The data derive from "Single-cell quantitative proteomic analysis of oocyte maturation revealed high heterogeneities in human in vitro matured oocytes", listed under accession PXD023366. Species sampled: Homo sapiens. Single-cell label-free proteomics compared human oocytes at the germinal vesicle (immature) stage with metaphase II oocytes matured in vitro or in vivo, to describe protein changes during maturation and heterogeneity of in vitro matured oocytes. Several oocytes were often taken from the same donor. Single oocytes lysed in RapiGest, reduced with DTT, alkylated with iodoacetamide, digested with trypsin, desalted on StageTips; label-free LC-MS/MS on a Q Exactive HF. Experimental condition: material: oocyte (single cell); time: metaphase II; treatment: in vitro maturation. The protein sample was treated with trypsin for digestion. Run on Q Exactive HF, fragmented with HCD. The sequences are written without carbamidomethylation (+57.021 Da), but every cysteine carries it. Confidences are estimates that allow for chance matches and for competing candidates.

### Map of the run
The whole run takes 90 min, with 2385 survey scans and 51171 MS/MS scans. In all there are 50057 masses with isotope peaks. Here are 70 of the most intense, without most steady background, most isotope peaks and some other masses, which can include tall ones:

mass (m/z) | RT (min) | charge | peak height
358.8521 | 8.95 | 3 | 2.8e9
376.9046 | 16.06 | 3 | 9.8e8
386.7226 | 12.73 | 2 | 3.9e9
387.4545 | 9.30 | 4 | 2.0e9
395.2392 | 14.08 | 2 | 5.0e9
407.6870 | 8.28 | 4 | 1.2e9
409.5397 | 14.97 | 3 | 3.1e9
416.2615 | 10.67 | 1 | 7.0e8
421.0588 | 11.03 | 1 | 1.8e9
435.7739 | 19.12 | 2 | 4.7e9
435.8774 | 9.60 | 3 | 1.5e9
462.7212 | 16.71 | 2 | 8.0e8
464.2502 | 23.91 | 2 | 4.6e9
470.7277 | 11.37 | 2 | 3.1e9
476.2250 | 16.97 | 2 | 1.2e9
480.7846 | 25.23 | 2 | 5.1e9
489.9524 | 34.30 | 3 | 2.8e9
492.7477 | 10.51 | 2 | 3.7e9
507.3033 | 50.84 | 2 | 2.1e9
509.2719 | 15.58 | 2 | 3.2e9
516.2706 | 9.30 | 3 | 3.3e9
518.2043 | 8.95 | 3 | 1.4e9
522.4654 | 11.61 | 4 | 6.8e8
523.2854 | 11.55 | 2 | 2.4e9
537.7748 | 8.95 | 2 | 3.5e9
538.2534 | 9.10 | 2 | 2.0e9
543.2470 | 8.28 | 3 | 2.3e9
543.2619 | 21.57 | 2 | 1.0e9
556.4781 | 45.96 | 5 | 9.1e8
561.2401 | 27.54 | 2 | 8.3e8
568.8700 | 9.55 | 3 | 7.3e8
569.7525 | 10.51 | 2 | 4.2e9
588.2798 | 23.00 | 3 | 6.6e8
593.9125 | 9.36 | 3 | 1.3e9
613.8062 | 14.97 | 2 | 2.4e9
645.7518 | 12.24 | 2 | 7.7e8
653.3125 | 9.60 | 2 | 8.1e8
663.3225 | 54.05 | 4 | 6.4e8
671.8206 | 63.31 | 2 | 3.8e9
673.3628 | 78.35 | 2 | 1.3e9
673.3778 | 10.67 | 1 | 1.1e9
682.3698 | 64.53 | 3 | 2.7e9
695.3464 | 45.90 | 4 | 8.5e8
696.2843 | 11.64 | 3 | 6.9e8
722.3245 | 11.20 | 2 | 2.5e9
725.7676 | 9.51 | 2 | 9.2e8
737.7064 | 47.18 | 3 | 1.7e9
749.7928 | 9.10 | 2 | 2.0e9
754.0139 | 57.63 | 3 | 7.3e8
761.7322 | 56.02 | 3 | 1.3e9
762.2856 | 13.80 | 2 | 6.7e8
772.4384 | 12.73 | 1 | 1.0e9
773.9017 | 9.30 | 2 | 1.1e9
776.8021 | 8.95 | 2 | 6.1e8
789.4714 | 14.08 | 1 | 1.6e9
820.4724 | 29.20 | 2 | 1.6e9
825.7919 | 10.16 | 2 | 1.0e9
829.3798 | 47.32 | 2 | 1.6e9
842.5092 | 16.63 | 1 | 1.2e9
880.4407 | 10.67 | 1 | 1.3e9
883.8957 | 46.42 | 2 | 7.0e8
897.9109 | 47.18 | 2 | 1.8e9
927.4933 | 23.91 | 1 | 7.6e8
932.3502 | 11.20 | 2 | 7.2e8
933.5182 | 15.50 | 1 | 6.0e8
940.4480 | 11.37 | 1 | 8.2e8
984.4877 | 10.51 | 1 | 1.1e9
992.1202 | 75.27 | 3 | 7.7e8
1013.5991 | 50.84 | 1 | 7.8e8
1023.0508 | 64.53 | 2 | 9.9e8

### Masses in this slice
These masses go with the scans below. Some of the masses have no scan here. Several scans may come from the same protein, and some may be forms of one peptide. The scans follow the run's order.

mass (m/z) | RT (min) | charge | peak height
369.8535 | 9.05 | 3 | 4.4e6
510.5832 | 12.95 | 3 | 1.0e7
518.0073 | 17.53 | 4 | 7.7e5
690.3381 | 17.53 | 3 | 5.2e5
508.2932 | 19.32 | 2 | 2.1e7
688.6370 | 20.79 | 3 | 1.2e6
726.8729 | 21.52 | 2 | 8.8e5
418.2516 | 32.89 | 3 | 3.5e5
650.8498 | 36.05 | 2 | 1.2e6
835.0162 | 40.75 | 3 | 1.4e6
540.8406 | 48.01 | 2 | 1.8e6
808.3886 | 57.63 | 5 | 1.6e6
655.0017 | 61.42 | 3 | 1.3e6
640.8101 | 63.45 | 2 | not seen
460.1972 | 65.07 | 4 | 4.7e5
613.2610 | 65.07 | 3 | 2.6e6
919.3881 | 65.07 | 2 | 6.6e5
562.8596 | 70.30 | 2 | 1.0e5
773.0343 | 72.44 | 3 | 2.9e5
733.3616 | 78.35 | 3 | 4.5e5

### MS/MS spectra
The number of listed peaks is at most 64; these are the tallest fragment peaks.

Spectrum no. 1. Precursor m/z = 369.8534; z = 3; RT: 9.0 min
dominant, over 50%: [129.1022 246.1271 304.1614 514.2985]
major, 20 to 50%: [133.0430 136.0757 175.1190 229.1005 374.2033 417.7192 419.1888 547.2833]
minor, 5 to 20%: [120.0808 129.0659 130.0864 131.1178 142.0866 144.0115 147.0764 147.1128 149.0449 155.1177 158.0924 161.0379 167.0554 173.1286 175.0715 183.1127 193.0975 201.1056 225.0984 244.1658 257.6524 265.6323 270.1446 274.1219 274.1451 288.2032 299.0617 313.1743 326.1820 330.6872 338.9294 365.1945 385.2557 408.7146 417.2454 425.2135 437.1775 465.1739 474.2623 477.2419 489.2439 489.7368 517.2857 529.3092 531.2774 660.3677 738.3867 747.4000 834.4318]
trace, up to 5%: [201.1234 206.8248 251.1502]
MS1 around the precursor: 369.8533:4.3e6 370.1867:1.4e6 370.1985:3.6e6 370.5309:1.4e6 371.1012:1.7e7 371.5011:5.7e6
Candidate: CLSSLKDER, 0.99
Fragment annotation:
- 304.1614: y2
- 246.1271: a2
- 417.7192: y7(2+)
- 419.1888: y3
- 175.1190: y1
- 547.2833: y4
- 133.0430: a1
- 374.2033: y6(2+)
- 173.1286: internal LS-28
- 660.3677: y5
- 330.6872: y5(2+)
- 834.4318: y7
- 747.4000: y6
- 147.0764: internal SS-28
- 175.0715: internal SS
- 474.2623: y8(2+)
- 274.1219: b2
- 408.7146: y7-18(2+)
- 274.1451: y4(2+)
- 265.6323: y4-17(2+)
- 365.1945: y6-18(2+)
- 158.0924: y1-17
- 183.1127: internal LS-18
- 201.1234: internal LS

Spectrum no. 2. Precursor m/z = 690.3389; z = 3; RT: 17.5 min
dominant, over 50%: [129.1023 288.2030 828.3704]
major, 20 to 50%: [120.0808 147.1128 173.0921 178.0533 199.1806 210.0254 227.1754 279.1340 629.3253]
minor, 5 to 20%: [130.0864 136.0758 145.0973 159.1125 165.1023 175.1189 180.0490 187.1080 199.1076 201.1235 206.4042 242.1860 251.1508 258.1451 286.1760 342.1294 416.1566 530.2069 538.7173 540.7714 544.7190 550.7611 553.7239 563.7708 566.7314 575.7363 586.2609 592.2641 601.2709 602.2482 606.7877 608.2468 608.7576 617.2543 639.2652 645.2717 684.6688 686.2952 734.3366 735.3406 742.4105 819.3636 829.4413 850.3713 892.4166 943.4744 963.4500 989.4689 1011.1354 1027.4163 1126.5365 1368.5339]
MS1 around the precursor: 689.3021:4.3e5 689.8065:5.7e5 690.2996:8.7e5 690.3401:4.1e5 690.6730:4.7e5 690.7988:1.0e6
Candidate: TAIKPETSDHCSLPEDLR, 0.99
Fragment annotation:
- 288.2030: y2
- 828.3704: y14(2+)
- 629.3253: y5
- 173.0921: b2
- 145.0973: a2
- 829.4413: y7
- 892.4166: y15(2+)
- 989.4689: y8
- 175.1189: y1
- 286.1760: b3
- 530.2069: internal PETSD
- 819.3636: y14-18(2+)
- 742.4105: y6
- 943.4744: b9
- 342.1294: internal PED
- 563.7708: y9(2+)
- 540.7714: b10(2+)
- 1126.5365: y9

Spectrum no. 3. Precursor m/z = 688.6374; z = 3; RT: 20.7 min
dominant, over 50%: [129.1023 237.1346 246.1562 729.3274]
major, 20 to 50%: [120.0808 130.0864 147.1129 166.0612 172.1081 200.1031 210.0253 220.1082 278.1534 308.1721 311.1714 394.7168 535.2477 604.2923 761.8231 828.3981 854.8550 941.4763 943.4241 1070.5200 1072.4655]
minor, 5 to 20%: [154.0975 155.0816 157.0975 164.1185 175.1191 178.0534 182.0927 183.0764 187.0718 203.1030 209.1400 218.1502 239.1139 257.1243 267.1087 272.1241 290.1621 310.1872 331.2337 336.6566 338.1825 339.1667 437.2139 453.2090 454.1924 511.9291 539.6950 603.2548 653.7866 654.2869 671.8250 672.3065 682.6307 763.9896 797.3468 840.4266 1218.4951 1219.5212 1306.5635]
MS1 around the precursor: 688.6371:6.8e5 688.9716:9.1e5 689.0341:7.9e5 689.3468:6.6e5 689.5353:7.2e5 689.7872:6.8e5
Candidate: QAGVDASESFEDVGHSSDAR, 0.99
Fragment annotation:
- 246.1562: y2
- 729.3274: y7
- 129.1023: internal GV-28
- 535.2477: y5
- 120.0808: imm(F)
- 200.1031: b2
- 943.4241: y9
- 828.3981: y8
- 854.8550: y16(2+)
- 1072.4655: y10
- 172.1081: a2
- 761.8231: y14(2+)
- 272.1241: internal GVD
- 672.3065: y6
- 682.6307: prec-18(3+)
- 453.2090: b5-18
- 797.3468: y15(2+)
- 339.1667: b4-17
- 1306.5635: y12
- 175.1191: y1
- 654.2869: y12(2+) 13C
- 454.1924: b5-17
- 1218.4951: b12-18
- 182.0927: b2-18
- 239.1139: b3-18
- 653.7866: y12(2+)
- 183.0764: b2-17
- 338.1825: b4-18
- 187.0718: internal DA
- 257.1243: b3
- 336.6566: y6(2+)
- 157.0975: internal GV

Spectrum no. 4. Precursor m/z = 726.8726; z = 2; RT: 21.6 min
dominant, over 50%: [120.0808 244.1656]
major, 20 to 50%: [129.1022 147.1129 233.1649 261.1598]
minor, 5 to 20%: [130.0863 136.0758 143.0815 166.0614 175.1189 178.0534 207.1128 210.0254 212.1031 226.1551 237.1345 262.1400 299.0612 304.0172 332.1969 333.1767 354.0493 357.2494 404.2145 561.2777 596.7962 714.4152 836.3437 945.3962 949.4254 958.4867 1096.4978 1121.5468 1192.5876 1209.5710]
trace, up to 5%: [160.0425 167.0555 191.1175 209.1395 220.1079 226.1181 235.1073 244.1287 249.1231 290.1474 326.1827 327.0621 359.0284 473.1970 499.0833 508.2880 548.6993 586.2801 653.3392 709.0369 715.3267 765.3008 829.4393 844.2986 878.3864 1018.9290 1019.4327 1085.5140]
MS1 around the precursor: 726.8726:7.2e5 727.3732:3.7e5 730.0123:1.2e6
Candidate: FLAYEDKNDIPK, 0.99
Fragment annotation:
- 244.1656: y2
- 120.0808: imm(F)
- 233.1649: a2
- 129.1022: y1-18
- 261.1598: b2
- 147.1129: y1
- 226.1551: y2-18
- 1192.5876: y10
- 130.0863: y1-17
- 332.1969: b3
- 136.0758: imm(Y)
- 1121.5468: y9
- 596.7962: y10(2+)
- 357.2494: y3
- 1096.4978: b9
- 958.4867: y8
- 561.2777: y9(2+)
- 1209.5710: b10
- 207.1128: internal AY-28
- 714.4152: y6
- 829.4393: y7
- 653.3392: y11(2+)
- 235.1073: internal AY
- 473.1970: internal DKND
- 244.1287: internal DK

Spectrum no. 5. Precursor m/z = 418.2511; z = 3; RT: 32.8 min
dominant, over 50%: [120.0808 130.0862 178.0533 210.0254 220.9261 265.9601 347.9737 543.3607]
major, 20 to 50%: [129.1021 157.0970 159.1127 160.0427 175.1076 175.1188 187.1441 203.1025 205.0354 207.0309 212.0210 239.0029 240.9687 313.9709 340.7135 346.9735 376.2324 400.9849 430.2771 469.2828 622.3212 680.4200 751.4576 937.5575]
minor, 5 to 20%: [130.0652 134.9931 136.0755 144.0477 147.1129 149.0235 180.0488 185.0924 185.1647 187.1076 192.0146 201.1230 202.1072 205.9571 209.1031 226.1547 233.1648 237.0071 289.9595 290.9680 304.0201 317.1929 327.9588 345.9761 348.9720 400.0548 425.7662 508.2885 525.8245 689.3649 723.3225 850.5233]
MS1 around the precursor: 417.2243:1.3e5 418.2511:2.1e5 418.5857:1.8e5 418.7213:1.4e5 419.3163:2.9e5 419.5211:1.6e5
Candidate: TTISVAHLLAAR, 0.99
Fragment annotation:
- 543.3607: y5
- 469.2828: y9(2+)
- 430.2771: y4
- 751.4576: y7
- 175.1076: a2
- 175.1188: y1
- 340.7135: y6(2+)
- 680.4200: y6
- 376.2324: y7(2+)
- 937.5575: y9
- 203.1025: b2
- 317.1929: y3
- 525.8245: y10(2+)
- 185.0924: b2-18
- 425.7662: y8(2+)
- 850.5233: y8

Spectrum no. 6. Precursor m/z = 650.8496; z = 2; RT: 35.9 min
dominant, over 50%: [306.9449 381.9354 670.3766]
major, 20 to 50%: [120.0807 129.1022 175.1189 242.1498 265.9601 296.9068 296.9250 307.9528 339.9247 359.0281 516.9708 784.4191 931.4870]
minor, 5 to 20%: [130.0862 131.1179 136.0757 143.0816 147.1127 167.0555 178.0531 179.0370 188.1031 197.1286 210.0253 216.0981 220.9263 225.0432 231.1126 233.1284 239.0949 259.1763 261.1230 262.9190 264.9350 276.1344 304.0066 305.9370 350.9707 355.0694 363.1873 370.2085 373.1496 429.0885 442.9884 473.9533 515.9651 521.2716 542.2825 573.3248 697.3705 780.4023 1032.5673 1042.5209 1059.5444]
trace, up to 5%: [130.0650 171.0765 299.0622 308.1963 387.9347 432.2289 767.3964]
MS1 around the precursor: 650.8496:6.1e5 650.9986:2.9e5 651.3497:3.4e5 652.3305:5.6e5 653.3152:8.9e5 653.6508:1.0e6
Candidate: GAIQFNPPLSEK, 0.99
Fragment annotation:
- 670.3766: y6
- 242.1498: b3
- 129.1022: y1-18
- 931.4870: y8
- 784.4191: y7
- 120.0807: imm(F)
- 147.1127: y1
- 573.3248: y5
- 363.1873: y3
- 1059.5444: y9
- 1042.5209: y9-17
- 130.0862: y1-17
- 521.2716: y9-18(2+)
- 370.2085: b4
- 308.1963: internal PPL
- 767.3964: y7-17

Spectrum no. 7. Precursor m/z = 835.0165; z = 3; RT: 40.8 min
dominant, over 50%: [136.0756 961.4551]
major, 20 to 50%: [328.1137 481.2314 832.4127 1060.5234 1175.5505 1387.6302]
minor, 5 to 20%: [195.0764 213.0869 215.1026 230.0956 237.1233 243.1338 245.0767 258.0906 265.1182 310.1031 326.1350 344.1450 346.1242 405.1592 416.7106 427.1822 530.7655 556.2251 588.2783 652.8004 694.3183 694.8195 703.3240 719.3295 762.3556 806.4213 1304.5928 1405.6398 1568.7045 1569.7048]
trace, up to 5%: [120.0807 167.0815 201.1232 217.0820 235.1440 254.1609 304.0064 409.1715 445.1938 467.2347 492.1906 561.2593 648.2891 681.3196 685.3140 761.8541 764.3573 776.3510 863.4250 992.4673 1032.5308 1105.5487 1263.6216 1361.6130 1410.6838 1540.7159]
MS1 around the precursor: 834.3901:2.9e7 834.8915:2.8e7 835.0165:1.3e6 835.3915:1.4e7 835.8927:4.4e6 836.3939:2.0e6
Candidate: no reliable match

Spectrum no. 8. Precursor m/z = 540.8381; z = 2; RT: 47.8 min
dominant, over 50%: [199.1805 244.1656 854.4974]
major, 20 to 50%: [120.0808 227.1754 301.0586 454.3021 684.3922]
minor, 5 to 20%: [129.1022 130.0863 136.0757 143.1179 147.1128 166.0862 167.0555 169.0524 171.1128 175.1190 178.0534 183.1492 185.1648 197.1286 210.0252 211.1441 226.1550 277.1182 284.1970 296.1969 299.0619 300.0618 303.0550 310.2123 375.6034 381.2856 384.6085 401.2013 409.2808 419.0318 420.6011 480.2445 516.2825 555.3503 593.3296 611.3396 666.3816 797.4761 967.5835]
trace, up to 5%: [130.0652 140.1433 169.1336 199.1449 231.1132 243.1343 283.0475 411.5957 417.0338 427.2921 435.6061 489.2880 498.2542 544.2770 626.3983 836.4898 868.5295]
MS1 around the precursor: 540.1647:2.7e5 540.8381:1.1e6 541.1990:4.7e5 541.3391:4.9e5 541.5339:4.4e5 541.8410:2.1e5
Candidate: LLGIETPLPK, 0.99
Fragment annotation:
- 199.1805: a2
- 854.4974: y8
- 244.1656: y2
- 454.3021: y4
- 227.1754: b2
- 684.3922: y6
- 284.1970: b3
- 555.3503: y5
- 129.1022: y1-18
- 143.1179: internal LG-28
- 211.1441: internal PL
- 147.1128: y1
- 967.5835: y9
- 226.1550: y2-18
- 171.1128: internal LG
- 183.1492: internal PL-28
- 130.0863: y1-17
- 797.4761: y7
- 401.2013: internal GIET
- 666.3816: y6-18
- 836.4898: y8-18
- 243.1343: internal IE

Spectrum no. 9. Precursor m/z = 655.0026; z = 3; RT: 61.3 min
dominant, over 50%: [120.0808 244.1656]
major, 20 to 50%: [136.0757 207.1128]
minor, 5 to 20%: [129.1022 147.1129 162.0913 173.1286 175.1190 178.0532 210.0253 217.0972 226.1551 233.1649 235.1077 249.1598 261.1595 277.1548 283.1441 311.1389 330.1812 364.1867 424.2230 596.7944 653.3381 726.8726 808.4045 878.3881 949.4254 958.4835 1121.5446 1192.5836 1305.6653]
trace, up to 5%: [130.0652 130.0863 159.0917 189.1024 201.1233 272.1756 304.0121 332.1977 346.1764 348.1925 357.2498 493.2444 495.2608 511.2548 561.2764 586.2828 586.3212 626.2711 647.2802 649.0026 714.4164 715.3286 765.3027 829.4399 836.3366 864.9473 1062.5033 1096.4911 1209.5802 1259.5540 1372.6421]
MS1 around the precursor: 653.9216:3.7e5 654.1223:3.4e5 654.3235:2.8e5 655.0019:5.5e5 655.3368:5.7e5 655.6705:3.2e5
Against scan 4, the neutral mass is about 510.26 Da heavier. The peaks in common include that scan's y6, y7, y8, y9, y9(2+), y10, y10(2+) and y11(2+).
Candidate: FSLYFLAYEDKNDIPK, 0.99
Fragment annotation:
- 120.0808: imm(F)
- 244.1656: y2
- 207.1128: a2
- 136.0757: imm(Y)
- 235.1077: b2
- 1192.5836: y10
- 129.1022: y1-18
- 1121.5446: y9
- 311.1389: internal YF
- 283.1441: internal YF-28
- 330.1812: b3-18
- 249.1598: internal LY-28
- 424.2230: internal LYF
- 147.1129: y1
- 726.8726: y12(2+)
- 217.0972: b2-18
- 226.1551: y2-18
- 277.1548: internal LY
- 233.1649: internal FL-28
- 808.4045: y13(2+)
- 261.1595: internal FL
- 364.1867: internal SLY
- 596.7944: y10(2+)
- 958.4835: y8
- 1305.6653: y11
- 173.1286: internal SL-28
- 653.3381: y11(2+)
- 829.4399: y7
- 561.2764: y9(2+)
- 332.1977: internal FLA
- 864.9473: y14(2+)
- 201.1233: internal SL
- 357.2498: y3
- 714.4164: y6
- 130.0863: y1-17
- 348.1925: b3
- 495.2608: internal YFLA
- 493.2444: b4-18
- 511.2548: b4
- 649.0026: prec-18(3+)
- 346.1764: internal SLY-18
- 586.3212: y5

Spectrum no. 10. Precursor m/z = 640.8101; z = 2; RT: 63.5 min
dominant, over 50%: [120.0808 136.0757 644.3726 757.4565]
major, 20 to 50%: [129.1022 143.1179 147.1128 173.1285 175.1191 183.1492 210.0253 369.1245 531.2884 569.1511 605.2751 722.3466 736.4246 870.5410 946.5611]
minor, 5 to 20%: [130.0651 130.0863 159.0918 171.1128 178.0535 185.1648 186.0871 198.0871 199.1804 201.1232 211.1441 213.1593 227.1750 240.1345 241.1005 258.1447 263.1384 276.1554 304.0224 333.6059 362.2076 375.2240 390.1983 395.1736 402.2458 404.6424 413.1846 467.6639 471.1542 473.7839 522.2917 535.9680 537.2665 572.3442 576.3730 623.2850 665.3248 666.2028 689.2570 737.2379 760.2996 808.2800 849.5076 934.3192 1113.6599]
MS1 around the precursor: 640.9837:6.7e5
Candidate: TSGAEIGGAFGGEK, 0.90
Fragment annotation:
- 120.0808: imm(F)
- 722.3466: y8
- 129.1022: y1-18
- 147.1128: y1
- 258.1447: y2-18
- 390.1983: y4
- 130.0863: y1-17
- 537.2665: y5
- 665.3248: y7
- 276.1554: y2

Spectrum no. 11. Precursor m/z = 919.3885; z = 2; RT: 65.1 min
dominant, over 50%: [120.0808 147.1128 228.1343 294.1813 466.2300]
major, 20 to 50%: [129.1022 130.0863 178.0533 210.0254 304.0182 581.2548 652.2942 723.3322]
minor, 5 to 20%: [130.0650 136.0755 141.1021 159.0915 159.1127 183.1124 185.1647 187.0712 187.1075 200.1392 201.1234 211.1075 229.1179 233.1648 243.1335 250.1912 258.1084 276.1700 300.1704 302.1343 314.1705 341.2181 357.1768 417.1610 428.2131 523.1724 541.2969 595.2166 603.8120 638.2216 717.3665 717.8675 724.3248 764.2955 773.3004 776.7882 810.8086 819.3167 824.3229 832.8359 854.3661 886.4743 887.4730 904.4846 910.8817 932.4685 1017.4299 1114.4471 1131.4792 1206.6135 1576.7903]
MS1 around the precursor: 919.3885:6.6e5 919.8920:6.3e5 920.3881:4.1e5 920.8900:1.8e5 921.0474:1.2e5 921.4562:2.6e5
Candidate: LNLEAINYMAADGDFK + an iron(III) ion in place of three protons (+52.911 Da) (site open), 0.90
Fragment annotation:
- 294.1813: y2
- 120.0808: imm(F)
- 228.1343: b2
- 147.1128: y1
- 466.2300: y4
- 129.1022: y1-18
- 723.3322: y7
- 581.2548: y5
- 652.2942: y6
- 130.0863: y1-17
- 136.0755: imm(Y)
- 854.3661: y8
- 341.2181: b3
- 258.1084: internal AAD
- 211.1075: b2-17
- 1017.4299: y9
- 276.1700: y2-18
- 523.1724: b4
- 200.1392: a2
- 187.0712: internal AD
- 1114.4471: y10-17
- 1131.4792: y10

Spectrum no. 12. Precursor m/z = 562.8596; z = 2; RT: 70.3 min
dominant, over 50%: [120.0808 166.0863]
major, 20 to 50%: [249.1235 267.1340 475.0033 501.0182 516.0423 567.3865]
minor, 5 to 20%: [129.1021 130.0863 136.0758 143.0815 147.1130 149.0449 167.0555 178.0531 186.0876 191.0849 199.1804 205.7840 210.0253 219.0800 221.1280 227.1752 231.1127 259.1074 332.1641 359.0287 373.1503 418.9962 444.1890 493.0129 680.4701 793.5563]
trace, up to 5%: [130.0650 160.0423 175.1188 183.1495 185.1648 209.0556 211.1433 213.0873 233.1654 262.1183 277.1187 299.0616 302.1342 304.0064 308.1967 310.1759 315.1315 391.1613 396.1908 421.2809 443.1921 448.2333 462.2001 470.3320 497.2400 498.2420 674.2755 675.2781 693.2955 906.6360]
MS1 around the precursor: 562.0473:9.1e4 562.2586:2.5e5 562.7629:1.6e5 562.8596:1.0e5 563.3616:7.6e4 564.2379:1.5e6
Candidate: SMLILPPLLK, 0.99
Fragment annotation:
- 567.3865: y5
- 219.0800: b2
- 191.0849: a2
- 680.4701: y6
- 332.1641: b3
- 129.1021: y1-18
- 147.1130: y1
- 793.5563: y7
- 130.0863: y1-17
- 906.6360: y8
- 470.3320: y4

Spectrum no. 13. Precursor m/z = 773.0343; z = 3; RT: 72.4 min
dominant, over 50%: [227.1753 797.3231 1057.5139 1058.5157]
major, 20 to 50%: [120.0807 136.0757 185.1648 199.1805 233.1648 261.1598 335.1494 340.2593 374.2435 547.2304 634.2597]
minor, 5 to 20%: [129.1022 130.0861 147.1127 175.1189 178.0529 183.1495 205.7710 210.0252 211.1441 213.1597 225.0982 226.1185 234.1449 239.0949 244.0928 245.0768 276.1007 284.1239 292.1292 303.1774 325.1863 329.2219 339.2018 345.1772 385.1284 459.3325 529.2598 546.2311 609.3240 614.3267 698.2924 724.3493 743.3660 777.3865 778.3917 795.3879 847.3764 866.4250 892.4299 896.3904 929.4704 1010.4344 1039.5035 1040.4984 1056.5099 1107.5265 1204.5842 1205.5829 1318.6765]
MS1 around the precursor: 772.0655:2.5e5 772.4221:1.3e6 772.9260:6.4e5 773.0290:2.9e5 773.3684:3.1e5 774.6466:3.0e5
Candidate: LFLLADEVYQDNVYSPDCR, 0.99
Fragment annotation:
- 797.3231: y6
- 120.0807: imm(F)
- 261.1598: b2
- 233.1648: a2
- 335.1494: y2
- 136.0757: imm(Y)
- 547.2304: y4
- 634.2597: y5
- 374.2435: b3
- 175.1189: y1
- 896.3904: y7
- 1010.4344: y8

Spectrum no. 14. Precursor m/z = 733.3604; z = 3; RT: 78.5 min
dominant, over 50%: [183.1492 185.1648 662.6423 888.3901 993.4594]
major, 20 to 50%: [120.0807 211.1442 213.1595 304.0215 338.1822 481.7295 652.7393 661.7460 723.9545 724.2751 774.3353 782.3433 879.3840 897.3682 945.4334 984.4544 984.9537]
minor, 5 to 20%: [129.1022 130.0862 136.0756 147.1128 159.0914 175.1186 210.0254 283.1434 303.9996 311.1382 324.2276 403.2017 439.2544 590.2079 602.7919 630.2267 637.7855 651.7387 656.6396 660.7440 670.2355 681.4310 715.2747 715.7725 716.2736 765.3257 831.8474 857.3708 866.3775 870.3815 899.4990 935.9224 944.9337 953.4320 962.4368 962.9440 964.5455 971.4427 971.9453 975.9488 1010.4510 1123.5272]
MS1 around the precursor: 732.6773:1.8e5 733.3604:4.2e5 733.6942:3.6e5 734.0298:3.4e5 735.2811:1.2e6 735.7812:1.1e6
Candidate: LVPLLDTGDIIIDGGNSEYR with a calcium ion in place of two protons (+37.947 Da); the site is not settled, 0.90
Fragment annotation:
- 662.6423: y18(3+)
- 185.1648: a2
- 183.1492: internal PL-28
- 888.3901: y16(2+)
- 993.4594: y18(2+)
- 782.3433: y7
- 211.1442: internal PL
- 774.3353: y14(2+)
- 984.9537: y18-17(2+)
- 338.1822: y2
- 945.4334: y17(2+) 13C
- 879.3840: y16-18(2+)
- 213.1595: b2
- 984.4544: y18-18(2+)
- 897.3682: y8
- 944.9337: y17(2+)
- 831.8474: y15(2+)
- 175.1186: y1
- 136.0756: imm(Y)
- 1010.4510: y9
- 439.2544: internal PLLD
- 1123.5272: y10
- 935.9224: y17-18(2+)
- 324.2276: internal PLL

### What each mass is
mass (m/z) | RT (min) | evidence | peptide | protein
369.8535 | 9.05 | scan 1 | CLSSLKDER | PGD
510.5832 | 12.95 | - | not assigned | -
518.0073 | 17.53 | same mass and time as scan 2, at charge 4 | TAIKPETSDHCSLPEDLR | KDM1B
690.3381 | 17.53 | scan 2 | TAIKPETSDHCSLPEDLR | KDM1B
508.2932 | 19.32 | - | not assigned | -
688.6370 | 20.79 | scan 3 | QAGVDASESFEDVGHSSDAR | CYB5B
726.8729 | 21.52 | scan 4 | FLAYEDKNDIPK | GLO1
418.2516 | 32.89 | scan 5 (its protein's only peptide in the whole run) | TTISVAHLLAAR | FAM98A (rests on one peptide)
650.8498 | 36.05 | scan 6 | GAIQFNPPLSEK | KDM1B
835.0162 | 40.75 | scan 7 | not assigned | -
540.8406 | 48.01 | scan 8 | LLGIETPLPK | ICAM1
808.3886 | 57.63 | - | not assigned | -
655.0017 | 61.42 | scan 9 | FSLYFLAYEDKNDIPK | GLO1
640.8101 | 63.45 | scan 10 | TSGAEIGGAFGGEK | ALDH7A1
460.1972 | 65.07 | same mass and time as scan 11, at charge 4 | LNLEAINYMAADGDFK with an iron(III) ion in place of three protons (+52.911 Da) (unlocalised) | LGALS1
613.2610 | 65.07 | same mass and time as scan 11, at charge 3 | LNLEAINYMAADGDFK with an iron(III) ion in place of three protons (+52.911 Da) (unlocalised) | LGALS1
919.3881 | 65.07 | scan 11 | LNLEAINYMAADGDFK and an iron(III) ion in place of three protons (+52.911 Da), position not fixed by the fragments | LGALS1
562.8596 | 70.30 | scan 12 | SMLILPPLLK | KDM1B
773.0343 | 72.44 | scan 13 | LFLLADEVYQDNVYSPDCR | GPT2
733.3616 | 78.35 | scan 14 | LVPLLDTGDIIIDGGNSEYR and a calcium ion in place of two protons (+37.947 Da), position not fixed by the fragments | PGD

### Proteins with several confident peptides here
- Scans 1 and 14: 2 peptides of 6-phosphogluconate dehydrogenase, decarboxylating (PGD, P52209). These scans cover residues 88-107 and 289-297 of its 483 residues.
- Scans 2, 6 and 12: 3 peptides of Lysine-specific histone demethylase 2 (KDM1B, Q8NB78). These scans cover residues 175-192, 203-212 and 635-646 of its 822 residues.
- Scans 4 and 9: 2 peptides of Lactoylglutathione lyase (GLO1, Q04760). These scans cover residues 68-83 of its 184 residues.